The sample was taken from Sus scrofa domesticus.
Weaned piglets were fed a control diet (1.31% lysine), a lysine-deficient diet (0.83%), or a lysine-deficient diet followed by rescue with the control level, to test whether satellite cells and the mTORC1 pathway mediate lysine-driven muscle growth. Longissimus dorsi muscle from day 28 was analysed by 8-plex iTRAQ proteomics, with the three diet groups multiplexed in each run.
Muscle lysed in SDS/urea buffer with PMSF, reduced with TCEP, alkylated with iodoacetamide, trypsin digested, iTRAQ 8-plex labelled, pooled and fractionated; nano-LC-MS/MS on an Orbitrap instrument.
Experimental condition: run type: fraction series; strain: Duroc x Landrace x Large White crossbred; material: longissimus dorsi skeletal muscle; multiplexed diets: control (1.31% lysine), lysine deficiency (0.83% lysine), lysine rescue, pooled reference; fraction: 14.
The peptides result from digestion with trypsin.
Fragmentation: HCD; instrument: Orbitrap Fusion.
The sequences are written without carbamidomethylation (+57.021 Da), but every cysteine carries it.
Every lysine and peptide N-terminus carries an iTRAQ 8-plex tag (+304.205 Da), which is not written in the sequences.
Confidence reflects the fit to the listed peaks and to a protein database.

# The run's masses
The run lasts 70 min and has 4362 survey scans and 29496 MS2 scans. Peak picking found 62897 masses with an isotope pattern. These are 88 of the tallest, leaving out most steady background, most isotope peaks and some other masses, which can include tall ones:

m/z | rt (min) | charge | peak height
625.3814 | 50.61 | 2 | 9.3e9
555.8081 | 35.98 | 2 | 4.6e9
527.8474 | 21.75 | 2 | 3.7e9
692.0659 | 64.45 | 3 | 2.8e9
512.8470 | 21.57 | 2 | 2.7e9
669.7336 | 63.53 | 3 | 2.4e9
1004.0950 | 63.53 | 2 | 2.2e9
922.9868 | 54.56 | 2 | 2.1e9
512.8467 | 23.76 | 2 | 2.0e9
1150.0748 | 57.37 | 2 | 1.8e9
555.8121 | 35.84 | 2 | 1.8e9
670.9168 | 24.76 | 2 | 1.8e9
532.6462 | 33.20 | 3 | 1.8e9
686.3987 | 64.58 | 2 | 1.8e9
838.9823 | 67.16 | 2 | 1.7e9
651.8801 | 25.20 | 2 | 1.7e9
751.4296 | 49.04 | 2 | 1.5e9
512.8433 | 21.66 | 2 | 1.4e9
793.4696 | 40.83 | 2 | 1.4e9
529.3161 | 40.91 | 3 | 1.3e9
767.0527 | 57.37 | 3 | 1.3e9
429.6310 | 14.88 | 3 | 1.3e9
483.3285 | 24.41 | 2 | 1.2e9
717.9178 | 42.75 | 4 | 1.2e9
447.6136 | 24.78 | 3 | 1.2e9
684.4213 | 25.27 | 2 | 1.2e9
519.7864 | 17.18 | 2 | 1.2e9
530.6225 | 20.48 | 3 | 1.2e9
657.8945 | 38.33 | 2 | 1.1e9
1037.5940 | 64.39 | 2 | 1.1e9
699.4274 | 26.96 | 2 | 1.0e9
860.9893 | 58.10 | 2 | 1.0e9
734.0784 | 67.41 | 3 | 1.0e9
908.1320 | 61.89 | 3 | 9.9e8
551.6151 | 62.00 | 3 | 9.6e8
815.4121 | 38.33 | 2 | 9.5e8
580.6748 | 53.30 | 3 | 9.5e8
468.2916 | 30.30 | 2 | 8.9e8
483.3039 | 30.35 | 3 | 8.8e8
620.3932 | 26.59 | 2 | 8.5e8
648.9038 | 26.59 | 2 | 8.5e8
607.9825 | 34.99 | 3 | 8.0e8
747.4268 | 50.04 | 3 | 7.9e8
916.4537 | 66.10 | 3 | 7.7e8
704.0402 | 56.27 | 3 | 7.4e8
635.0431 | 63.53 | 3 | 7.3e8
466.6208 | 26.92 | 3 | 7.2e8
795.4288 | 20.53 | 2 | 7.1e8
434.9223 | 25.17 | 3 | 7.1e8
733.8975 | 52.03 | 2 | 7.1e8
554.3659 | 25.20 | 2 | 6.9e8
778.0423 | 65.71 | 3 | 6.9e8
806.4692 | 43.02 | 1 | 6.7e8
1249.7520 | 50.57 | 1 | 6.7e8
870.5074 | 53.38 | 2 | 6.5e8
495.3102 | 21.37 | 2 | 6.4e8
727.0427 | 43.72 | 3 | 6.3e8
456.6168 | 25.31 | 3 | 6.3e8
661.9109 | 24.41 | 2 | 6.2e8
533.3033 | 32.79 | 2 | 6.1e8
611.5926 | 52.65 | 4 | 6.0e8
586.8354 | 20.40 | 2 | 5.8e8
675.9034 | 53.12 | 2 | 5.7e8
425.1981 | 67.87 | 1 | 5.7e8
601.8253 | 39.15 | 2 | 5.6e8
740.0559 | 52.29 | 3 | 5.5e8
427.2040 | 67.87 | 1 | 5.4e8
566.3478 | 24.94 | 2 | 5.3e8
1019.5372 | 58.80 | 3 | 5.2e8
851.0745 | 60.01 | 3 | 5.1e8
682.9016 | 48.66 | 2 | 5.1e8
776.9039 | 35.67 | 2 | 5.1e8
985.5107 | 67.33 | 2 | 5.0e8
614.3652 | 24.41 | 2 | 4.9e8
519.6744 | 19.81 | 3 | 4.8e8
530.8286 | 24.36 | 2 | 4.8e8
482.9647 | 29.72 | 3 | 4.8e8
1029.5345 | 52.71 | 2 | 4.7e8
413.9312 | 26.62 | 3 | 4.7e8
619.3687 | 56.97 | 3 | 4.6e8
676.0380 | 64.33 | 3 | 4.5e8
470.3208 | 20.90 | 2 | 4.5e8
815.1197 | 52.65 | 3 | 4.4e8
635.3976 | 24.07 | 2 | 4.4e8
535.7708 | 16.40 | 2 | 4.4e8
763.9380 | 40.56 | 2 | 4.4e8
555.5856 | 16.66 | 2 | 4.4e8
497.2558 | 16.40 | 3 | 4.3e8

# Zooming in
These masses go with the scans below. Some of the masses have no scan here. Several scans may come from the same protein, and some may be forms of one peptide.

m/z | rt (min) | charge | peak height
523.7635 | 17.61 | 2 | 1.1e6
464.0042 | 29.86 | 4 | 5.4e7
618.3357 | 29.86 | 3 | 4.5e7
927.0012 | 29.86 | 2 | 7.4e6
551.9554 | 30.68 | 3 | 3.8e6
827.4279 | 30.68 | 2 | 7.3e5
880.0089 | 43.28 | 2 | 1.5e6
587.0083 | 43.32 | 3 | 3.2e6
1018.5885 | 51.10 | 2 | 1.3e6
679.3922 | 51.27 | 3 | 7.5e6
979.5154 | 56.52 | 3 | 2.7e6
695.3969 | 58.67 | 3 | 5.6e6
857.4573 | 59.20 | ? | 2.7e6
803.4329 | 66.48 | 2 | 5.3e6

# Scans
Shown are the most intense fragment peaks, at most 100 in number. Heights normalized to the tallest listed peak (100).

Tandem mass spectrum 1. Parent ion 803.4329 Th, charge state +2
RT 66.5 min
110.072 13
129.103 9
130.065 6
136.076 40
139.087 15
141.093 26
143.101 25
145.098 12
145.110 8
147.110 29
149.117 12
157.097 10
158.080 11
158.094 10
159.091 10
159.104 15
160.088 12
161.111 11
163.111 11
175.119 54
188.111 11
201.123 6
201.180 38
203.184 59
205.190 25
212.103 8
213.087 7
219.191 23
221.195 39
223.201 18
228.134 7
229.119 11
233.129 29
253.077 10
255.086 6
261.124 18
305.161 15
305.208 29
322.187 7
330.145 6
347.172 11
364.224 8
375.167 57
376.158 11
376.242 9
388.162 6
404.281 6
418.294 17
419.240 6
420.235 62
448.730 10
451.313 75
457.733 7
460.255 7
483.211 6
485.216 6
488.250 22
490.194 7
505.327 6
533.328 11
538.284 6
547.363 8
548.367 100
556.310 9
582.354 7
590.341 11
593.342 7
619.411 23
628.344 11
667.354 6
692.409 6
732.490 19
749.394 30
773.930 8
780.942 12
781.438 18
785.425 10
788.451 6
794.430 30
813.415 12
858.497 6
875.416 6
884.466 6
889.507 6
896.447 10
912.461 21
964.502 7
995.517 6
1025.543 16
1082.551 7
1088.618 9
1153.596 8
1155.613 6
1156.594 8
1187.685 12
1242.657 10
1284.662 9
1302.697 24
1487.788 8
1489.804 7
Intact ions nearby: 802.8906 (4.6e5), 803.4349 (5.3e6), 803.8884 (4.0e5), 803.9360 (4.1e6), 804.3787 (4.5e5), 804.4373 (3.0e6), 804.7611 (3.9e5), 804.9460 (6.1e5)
Peptide call: GSSFQTVSALFR as its M+2 isotope, 70%
From: Myosin-1 (MYH1, Q9TV61) (or a close relative), if the peptide is right
Matched peaks: 175.119 -> y1; 305.161 -> y2-NH3; 1242.657 -> y11; 158.094 -> y1-NH3; 593.342 -> y5; 322.187 -> y2; 692.409 -> y6; 1155.613 -> y10

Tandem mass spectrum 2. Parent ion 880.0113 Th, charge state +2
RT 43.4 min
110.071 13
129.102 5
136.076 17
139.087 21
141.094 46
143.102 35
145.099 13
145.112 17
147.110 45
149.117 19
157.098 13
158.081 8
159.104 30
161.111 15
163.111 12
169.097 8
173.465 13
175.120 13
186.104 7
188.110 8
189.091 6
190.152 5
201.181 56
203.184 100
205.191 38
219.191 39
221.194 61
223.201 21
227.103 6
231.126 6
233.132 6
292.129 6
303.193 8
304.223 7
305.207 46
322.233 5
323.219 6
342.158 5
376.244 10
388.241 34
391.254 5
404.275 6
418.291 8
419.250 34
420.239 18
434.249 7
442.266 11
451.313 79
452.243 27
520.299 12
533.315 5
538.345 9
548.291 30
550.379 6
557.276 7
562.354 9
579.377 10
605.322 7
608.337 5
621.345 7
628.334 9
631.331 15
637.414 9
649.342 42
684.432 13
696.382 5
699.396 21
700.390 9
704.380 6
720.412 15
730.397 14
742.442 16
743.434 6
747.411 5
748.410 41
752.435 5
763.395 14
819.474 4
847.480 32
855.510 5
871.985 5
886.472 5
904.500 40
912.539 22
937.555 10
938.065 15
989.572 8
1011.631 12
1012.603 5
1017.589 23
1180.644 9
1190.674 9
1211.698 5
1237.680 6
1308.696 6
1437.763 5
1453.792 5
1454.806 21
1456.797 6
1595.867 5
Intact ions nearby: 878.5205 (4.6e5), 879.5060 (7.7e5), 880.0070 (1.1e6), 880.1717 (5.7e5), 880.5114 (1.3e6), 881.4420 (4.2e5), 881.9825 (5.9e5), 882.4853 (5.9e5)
Peptide call: NETVVGLYQK, 99%
From: Myosin-1 (MYH1, Q9TV61) (or a close relative)
Matched peaks: 451.313 -> y1; 649.342 -> b3; 748.410 -> b4; 904.500 -> b6; 419.250 -> b1; 847.480 -> b5; 548.291 -> b2; 1017.589 -> b7; 912.539 -> y5; 136.076 -> Y immonium; 742.442 -> y3; 631.331 -> b3-H2O; 720.412 -> a4; 730.397 -> b4-H2O; 520.299 -> a2; 1011.631 -> y6; 579.377 -> y2; 562.354 -> y2-NH3; 1180.644 -> b8; 621.345 -> a3; 1308.696 -> b9; 391.254 -> a1; 1211.698 -> y8; 886.472 -> b6-H2O; 855.510 -> y4

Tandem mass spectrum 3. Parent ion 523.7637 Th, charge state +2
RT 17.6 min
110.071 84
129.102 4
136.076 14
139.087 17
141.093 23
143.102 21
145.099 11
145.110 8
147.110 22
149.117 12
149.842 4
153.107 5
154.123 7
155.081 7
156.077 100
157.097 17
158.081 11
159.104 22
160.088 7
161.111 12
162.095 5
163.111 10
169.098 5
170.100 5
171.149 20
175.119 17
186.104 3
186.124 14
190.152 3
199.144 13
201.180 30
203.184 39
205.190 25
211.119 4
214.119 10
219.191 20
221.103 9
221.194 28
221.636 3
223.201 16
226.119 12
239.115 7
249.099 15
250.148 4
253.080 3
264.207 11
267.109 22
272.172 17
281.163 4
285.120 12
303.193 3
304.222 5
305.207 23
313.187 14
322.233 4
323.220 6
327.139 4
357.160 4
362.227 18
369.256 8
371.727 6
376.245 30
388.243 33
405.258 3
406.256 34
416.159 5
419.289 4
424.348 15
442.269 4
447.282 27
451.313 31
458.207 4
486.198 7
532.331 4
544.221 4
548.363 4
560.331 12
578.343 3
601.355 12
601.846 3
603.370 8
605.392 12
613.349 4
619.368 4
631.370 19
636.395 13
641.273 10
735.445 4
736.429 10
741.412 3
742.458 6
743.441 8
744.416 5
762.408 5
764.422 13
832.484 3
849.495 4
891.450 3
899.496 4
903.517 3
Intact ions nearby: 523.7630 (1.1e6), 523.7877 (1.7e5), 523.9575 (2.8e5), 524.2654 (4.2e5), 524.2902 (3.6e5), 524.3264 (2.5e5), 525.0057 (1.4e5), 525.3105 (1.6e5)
Peptide call: TPGAMEH, 98%
From: Myosin-1 (MYH1, Q9TV61) (or a close relative)
Matched peaks: 156.077 -> y1; 110.071 -> H immonium; 406.256 -> b1; 267.109 -> y2-H2O; 631.370 -> b4; 226.119 -> internal-PGA; 560.331 -> b3; 285.120 -> y2; 641.273 -> y6; 486.198 -> internal-PGAME; 416.159 -> y3; 744.416 -> b5-H2O; 762.408 -> b5; 357.160 -> internal-PGAM; 544.221 -> y5; 532.331 -> a3; 891.450 -> b6

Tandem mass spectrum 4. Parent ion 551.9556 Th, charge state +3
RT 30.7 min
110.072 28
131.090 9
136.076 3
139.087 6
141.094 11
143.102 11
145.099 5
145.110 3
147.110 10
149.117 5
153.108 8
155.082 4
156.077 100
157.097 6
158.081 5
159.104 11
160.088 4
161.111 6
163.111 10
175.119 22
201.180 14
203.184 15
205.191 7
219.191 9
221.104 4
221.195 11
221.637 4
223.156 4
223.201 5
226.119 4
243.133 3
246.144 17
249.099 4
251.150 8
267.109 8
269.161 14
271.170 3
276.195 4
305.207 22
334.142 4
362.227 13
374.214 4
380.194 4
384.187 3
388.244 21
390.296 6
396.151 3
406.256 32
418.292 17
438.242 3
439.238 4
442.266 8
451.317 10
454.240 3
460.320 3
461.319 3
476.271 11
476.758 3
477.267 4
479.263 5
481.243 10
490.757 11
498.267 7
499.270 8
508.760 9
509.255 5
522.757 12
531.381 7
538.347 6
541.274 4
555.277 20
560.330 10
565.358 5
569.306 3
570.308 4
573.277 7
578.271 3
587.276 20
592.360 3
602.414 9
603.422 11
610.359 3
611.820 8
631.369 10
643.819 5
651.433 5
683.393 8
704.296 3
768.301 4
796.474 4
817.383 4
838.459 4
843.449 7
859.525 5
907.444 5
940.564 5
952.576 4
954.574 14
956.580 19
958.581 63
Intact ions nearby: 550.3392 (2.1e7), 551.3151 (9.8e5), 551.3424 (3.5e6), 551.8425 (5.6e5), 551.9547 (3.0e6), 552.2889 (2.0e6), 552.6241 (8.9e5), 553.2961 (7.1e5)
Against scan 3, the neutral mass is about 607.33 Da heavier. Recurring here: scan 3's b1, b3, b4 and y1.
Peptide call: TPGAM[Oxidation]EHELVLH, 98%
From: Myosin-1 (MYH1, Q9TV61) (or a close relative)
Matched peaks: 156.077 -> y1; 406.256 -> b1; 110.072 -> H immonium; 587.276 -> b8++; 269.161 -> y2; 522.757 -> b7++; 560.330 -> b3; 631.369 -> b4; 251.150 -> y2-H2O; 843.449 -> b6-CH4SO; 643.819 -> b9++; 907.444 -> b6; 479.263 -> internal-HELV; 226.119 -> internal-PGA; 374.214 -> y6++; 380.194 -> internal-HEL; 396.151 -> internal-EHE; 578.271 -> b8-H2O++; 610.359 -> y5

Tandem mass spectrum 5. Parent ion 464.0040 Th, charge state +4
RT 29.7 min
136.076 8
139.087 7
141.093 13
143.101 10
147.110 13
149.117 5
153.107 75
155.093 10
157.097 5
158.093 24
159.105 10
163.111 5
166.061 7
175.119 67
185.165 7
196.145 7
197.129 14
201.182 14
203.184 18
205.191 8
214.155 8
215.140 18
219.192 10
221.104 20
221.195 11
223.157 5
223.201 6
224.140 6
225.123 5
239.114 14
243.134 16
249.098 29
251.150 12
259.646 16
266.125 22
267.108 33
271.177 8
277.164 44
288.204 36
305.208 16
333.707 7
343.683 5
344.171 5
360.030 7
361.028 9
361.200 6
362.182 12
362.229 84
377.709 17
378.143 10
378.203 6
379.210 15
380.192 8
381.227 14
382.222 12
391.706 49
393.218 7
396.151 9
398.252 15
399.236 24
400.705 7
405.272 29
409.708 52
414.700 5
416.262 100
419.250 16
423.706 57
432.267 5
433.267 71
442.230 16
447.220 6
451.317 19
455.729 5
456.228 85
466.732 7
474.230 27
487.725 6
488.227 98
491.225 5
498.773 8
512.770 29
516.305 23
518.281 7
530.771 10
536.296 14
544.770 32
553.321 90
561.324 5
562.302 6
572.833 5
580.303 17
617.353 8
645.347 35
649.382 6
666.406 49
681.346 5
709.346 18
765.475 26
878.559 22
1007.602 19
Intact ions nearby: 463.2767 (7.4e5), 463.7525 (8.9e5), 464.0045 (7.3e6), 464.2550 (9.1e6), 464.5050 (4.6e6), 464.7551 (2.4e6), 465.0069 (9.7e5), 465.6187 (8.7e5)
Peptide call: GAM[Oxidation]EHELVLHQLR, 99%
From: Myosin-1 (MYH1, Q9TV61) (or a close relative)
Matched peaks: 416.262 -> y3; 488.227 -> b6++; 553.321 -> y4; 433.267 -> b2; 175.119 -> y1; 423.706 -> b5++; 666.406 -> y5; 277.164 -> y4++; 288.204 -> y2; 267.108 -> internal-EH; 544.770 -> b7++; 249.098 -> internal-EH-H2O; 765.475 -> y6; 399.236 -> y3-NH3; 158.093 -> y1-NH3; 878.559 -> y7; 266.125 -> internal-HQ; 1007.602 -> y8; 709.346 -> b4; 215.140 -> internal-EL-CO; 580.303 -> b3; 243.134 -> internal-EL; 379.210 -> internal-LHQ; 398.252 -> y3-H2O; 239.114 -> internal-EH-CO; 536.296 -> y4-NH3; 362.182 -> internal-HEL-H2O; 251.150 -> internal-LH; 382.222 -> y9+++; 378.143 -> internal-EHE-H2O; 396.151 -> internal-EHE; 380.192 -> internal-HEL; 271.177 -> y2-NH3; 333.707 -> y5++; 562.302 -> b3-H2O; 649.382 -> y5-NH3; 414.700 -> b5-H2O++; 225.123 -> internal-EL-H2O; 223.157 -> internal-LH-CO; 572.833 -> y9++

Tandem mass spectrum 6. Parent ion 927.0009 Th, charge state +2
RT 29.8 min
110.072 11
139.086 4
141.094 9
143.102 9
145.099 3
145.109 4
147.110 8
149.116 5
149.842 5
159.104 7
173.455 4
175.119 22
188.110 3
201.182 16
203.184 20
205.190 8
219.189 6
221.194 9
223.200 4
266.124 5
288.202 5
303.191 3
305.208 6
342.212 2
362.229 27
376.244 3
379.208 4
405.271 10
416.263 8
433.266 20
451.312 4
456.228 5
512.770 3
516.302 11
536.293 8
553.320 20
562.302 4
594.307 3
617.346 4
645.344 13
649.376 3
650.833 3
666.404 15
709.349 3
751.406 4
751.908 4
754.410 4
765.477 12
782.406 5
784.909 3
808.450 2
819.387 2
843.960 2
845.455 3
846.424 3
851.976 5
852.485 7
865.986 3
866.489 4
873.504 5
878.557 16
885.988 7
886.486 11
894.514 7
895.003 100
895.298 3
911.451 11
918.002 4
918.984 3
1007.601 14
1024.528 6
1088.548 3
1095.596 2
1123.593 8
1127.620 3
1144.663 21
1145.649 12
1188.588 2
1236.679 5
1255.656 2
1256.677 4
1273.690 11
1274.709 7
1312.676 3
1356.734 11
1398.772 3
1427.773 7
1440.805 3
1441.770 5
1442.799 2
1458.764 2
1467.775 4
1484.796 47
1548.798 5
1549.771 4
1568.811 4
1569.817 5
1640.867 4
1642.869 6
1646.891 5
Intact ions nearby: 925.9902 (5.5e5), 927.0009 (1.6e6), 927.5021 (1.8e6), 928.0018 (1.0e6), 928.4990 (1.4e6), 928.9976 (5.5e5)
The same neutral mass as scan 5, in a different charge state and at about the same time. Shared peaks include scan 5's y1, y2, y3, y4, y5, y6, y7 and y8.
Peptide call: GAM[Oxidation]EHELVLHQLR, 99%
From: Myosin-1 (MYH1, Q9TV61) (or a close relative)
Matched peaks: 895.003 -> precursor-CH4SO++; 362.229 -> b1; 175.119 -> y1; 1144.663 -> y9; 553.320 -> y4; 433.266 -> b2; 878.557 -> y7; 666.404 -> y5; 1007.601 -> y8; 765.477 -> y6; 110.072 -> H immonium; 1356.734 -> y11-CH4SO; 1273.690 -> y10; 911.451 -> b6-CH4SO; 405.271 -> a2; 536.293 -> y4-NH3; 416.263 -> y3; 1427.773 -> y12-CH4SO; 782.406 -> b5-CH4SO; 1548.798 -> b11-NH3; 288.202 -> y2; 562.302 -> b3-H2O; 379.208 -> internal-LHQ; 1256.677 -> y10-NH3; 918.002 -> precursor-H2O++; 649.376 -> y5-NH3; 1127.620 -> y9-NH3; 594.307 -> b8++; 1088.548 -> b7; 709.349 -> b4

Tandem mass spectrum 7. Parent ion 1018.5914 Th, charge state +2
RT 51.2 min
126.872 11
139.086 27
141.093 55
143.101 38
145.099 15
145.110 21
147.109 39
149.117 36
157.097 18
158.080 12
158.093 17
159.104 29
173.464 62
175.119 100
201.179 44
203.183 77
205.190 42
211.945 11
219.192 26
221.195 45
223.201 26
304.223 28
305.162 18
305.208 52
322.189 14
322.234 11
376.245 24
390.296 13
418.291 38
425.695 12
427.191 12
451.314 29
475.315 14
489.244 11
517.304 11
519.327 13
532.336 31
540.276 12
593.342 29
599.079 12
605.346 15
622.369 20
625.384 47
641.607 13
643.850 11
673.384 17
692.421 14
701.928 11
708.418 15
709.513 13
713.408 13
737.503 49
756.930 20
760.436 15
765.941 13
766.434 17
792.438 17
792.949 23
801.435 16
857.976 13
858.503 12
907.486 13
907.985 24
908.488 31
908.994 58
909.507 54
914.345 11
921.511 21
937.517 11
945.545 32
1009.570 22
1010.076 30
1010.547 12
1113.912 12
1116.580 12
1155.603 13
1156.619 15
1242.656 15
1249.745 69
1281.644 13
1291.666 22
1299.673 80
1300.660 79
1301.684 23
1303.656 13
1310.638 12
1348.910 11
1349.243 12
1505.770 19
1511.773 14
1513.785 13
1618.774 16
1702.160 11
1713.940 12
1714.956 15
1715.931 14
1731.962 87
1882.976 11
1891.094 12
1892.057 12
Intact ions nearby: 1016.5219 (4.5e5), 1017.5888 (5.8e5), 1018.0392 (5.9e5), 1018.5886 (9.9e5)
Peptide call: KGSSFQTVSALFR, 99%
From: Myosin-1 (MYH1, Q9TV61) (or a close relative)
Matched peaks: 175.119 -> y1; 1299.673 -> y12; 737.503 -> b1; 1010.076 -> precursor-NH3++; 593.342 -> y5; 792.949 -> b10-NH3++; 1009.570 -> precursor-H2O++; 921.511 -> y8; 622.369 -> b6++; 756.930 -> b9-H2O++; 305.162 -> y2-NH3; 792.438 -> b10-H2O++; 158.093 -> y1-NH3; 1242.656 -> y11; 692.421 -> y6; 322.189 -> y2; 713.408 -> b8-H2O++; 1281.644 -> y12-H2O; 765.941 -> b9++; 1155.603 -> y10; 709.513 -> a1

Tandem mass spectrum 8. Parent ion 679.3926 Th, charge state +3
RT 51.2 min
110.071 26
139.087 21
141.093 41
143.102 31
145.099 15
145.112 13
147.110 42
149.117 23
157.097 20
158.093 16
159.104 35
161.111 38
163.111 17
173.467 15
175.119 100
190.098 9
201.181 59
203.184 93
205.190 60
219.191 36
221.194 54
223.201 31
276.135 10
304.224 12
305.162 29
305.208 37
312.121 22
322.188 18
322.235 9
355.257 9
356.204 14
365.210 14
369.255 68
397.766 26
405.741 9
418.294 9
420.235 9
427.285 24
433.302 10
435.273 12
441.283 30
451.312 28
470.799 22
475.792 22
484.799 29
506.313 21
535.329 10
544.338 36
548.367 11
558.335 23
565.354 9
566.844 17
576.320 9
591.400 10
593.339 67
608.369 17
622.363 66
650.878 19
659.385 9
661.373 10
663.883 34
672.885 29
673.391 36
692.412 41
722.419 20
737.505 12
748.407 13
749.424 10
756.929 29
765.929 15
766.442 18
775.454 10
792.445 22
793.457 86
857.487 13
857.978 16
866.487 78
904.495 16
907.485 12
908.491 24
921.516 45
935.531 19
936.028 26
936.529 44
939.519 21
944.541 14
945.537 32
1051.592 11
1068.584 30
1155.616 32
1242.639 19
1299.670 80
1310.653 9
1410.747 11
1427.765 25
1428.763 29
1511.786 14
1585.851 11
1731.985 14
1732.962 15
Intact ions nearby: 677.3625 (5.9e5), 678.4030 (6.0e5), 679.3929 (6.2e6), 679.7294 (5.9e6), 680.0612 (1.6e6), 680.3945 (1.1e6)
The same neutral mass as scan 7, in a different charge state and at about the same time. Recurring here: scan 7's y1, y2, y5, y6, y8, y10, y11 and y12.
Peptide call: KGSSFQTVSALFR, 99%
From: Myosin-1 (MYH1, Q9TV61) (or a close relative)
Matched peaks: 175.119 -> y1; 793.457 -> y7; 1299.670 -> y12; 369.255 -> b1++; 593.339 -> y5; 622.363 -> b6++; 921.516 -> y8; 692.412 -> y6; 673.391 -> precursor-H2O+++; 663.883 -> b7-H2O++; 1155.616 -> y10; 441.283 -> b3++; 1068.584 -> y9; 305.162 -> y2-NH3; 756.929 -> b9-H2O++; 484.799 -> b4++; 672.885 -> b7++; 397.766 -> b2++; 558.335 -> b5++; 475.792 -> b4-H2O++; 792.445 -> b10-H2O++; 506.313 -> y4; 722.419 -> b8++; 1242.639 -> y11; 322.188 -> y2; 904.495 -> y8-NH3; 158.093 -> y1-NH3; 765.929 -> b9++; 435.273 -> y3; 737.505 -> b1; 276.135 -> internal-FQ; 775.454 -> y7-H2O; 576.320 -> y5-NH3

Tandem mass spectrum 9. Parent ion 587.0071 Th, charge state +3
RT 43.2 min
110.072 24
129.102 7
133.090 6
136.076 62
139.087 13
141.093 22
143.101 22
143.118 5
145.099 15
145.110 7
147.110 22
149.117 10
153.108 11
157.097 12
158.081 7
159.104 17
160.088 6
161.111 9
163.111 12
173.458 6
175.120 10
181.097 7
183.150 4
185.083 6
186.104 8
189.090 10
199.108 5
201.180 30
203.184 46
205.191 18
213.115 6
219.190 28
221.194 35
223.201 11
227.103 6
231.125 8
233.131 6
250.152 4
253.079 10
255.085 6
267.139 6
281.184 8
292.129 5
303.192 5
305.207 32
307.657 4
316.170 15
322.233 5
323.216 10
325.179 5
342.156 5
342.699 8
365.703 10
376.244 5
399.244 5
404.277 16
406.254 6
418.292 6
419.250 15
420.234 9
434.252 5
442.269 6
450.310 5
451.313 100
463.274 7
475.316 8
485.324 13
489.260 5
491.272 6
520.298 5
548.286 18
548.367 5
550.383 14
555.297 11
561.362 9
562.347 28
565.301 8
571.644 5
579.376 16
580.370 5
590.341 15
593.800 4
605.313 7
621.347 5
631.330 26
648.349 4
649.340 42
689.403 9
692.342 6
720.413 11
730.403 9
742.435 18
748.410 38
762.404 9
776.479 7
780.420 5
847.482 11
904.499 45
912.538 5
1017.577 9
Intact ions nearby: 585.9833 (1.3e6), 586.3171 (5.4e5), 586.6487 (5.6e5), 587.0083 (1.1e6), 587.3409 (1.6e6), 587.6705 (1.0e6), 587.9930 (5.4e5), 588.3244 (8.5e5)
Same neutral mass as scan 2, in a different charge state and at about the same time. Shared peaks include that scan's b4, b5, b6, b7, y1, y2, y3 and y5.
Peptide call: NETVVGLYQK, 99%
From: Myosin-1 (MYH1, Q9TV61) (or a close relative)
Matched peaks: 451.313 -> y1; 136.076 -> Y immonium; 904.499 -> b6; 649.340 -> b3; 748.410 -> b4; 562.347 -> y2-NH3; 631.330 -> b3-H2O; 548.286 -> b2; 742.435 -> y3; 579.376 -> y2; 419.250 -> b1; 847.482 -> b5; 720.413 -> a4; 561.362 -> y2-H2O; 730.403 -> b4-H2O; 1017.577 -> b7; 520.298 -> a2; 912.538 -> y5; 621.347 -> a3

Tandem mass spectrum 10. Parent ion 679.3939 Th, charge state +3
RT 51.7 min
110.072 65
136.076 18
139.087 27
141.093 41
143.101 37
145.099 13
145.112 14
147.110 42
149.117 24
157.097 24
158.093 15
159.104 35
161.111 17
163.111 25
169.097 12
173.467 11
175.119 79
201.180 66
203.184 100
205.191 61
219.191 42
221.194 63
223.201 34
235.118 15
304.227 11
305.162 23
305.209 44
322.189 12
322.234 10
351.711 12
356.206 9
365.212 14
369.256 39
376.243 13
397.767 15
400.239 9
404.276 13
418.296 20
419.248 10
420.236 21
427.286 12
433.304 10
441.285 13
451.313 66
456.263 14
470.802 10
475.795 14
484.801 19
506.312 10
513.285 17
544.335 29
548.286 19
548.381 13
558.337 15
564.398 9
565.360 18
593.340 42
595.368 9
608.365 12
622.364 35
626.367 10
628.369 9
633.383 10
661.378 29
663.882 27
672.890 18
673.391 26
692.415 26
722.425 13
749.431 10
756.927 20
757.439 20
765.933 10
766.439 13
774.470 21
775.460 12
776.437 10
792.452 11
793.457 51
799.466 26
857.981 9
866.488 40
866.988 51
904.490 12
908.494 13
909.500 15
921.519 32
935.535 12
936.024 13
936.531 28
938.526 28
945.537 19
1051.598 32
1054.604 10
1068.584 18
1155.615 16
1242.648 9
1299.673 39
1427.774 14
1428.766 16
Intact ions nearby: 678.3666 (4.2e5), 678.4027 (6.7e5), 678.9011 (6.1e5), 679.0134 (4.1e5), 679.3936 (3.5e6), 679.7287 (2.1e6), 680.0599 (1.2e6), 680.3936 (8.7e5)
Same precursor as scan 8 and at about the same time. The peaks in common include scan 8's y5, y6, y7, y8, y9, y10, y11 and y12.
Peptide call: KGSSFQTVSALFR, 99%
From: Myosin-1 (MYH1, Q9TV61) (or a close relative)
Matched peaks: 175.119 -> y1; 793.457 -> y7; 593.340 -> y5; 369.256 -> b1++; 1299.673 -> y12; 622.364 -> b6++; 921.519 -> y8; 663.882 -> b7-H2O++; 692.415 -> y6; 673.391 -> precursor-H2O+++; 305.162 -> y2-NH3; 756.927 -> b9-H2O++; 757.439 -> b9-NH3++; 484.801 -> b4++; 1068.584 -> y9; 672.890 -> b7++; 1155.615 -> y10; 558.337 -> b5++; 397.767 -> b2++; 158.093 -> y1-NH3; 475.795 -> b4-H2O++; 766.439 -> b9++ isotope; 722.425 -> b8++; 441.285 -> b3++; 904.490 -> y8-NH3; 775.460 -> y7-H2O; 322.189 -> y2; 792.452 -> b10-H2O++; 765.933 -> b9++; 506.312 -> y4; 776.437 -> y7-NH3; 1242.648 -> y11

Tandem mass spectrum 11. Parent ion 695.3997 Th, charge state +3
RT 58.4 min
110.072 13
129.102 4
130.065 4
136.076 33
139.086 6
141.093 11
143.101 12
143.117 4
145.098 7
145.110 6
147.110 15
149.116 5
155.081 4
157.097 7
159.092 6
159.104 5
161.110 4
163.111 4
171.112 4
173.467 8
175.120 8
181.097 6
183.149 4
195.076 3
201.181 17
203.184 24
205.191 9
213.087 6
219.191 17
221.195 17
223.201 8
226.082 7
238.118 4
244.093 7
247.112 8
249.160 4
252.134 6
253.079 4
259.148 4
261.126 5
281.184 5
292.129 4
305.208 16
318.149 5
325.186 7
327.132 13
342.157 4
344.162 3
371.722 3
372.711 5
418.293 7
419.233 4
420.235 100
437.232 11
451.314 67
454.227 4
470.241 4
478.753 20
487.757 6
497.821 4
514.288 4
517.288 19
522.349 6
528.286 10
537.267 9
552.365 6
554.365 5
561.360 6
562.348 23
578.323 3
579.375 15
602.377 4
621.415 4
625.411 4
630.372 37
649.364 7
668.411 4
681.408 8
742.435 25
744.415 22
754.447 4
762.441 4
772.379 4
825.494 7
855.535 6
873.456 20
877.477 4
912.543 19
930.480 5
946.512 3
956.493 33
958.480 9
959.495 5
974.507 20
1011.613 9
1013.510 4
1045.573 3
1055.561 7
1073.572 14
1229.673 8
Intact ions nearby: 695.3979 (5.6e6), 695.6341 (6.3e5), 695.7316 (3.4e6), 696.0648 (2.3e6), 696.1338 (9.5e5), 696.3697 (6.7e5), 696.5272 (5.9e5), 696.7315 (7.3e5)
Relative to scan 2, this peptide measures about 325.17 Da heavier. Recurring here: that scan's y1, y2, y3, y5 and y6. Shifted by that mass: scan 2's b1 to 744.415 (b4 here), b2 to 873.456 (b5 here), b3 to 974.507 (b6 here), b4 to 1073.572 (b7 here), b6 to 1229.673 (b9 here).
Peptide call: DPLNETVVGLYQK, 99%
From: Myosin-1 (MYH1, Q9TV61) (or a close relative)
Matched peaks: 420.235 -> b1; 451.314 -> y1; 630.372 -> b3; 956.493 -> b6-H2O; 136.076 -> Y immonium; 742.435 -> y3; 562.348 -> y2-NH3; 744.415 -> b4; 873.456 -> b5; 974.507 -> b6; 912.543 -> y5; 517.288 -> b2; 579.375 -> y2; 1073.572 -> b7; 1011.613 -> y6; 1229.673 -> b9; 244.093 -> internal-NE; 226.082 -> internal-NE-H2O; 1055.561 -> b7-H2O; 325.186 -> internal-PLN; 157.097 -> internal-VG; 561.360 -> y2-H2O; 171.112 -> internal-GL; 143.117 -> internal-GL-CO; 602.377 -> a3; 292.129 -> internal-YQ; 129.102 -> internal-VG-CO; 454.227 -> internal-PLNE; 371.722 -> y3++; 1045.573 -> a7; 946.512 -> a6

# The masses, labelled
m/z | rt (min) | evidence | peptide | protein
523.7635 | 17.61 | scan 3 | TPGAMEH | MYH1 (or a close relative)
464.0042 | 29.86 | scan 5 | GAM[Oxidation]EHELVLHQLR | MYH1 (or a close relative)
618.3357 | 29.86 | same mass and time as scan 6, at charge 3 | GAM[Oxidation]EHELVLHQLR | MYH1 (or a close relative)
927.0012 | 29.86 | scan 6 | GAM[Oxidation]EHELVLHQLR | MYH1 (or a close relative)
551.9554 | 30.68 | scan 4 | TPGAM[Oxidation]EHELVLH | MYH1 (or a close relative)
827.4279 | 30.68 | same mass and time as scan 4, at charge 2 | TPGAM[Oxidation]EHELVLH | MYH1 (or a close relative)
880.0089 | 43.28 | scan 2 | NETVVGLYQK | MYH1 (or a close relative)
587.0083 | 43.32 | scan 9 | NETVVGLYQK | MYH1 (or a close relative)
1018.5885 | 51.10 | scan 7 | KGSSFQTVSALFR | MYH1 (or a close relative)
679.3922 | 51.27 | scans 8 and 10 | KGSSFQTVSALFR | MYH1 (or a close relative)
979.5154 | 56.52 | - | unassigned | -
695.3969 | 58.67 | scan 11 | DPLNETVVGLYQK | MYH1 (or a close relative)
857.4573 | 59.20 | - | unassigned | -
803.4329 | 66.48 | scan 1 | GSSFQTVSALFR as its M+2 isotope (uncertain) | MYH1 (or a close relative), if the peptide is right

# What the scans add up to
- Scans 2, 3, 4, 5, 6, 7, 8, 9, 10 and 11: 6 peptides of Myosin-1 (MYH1, Q9TV61). These scans cover residues 602-614, 644-656 and 684-698 of its 1939 residues. Each could also come from a close relative. Scan 1 may belong here too.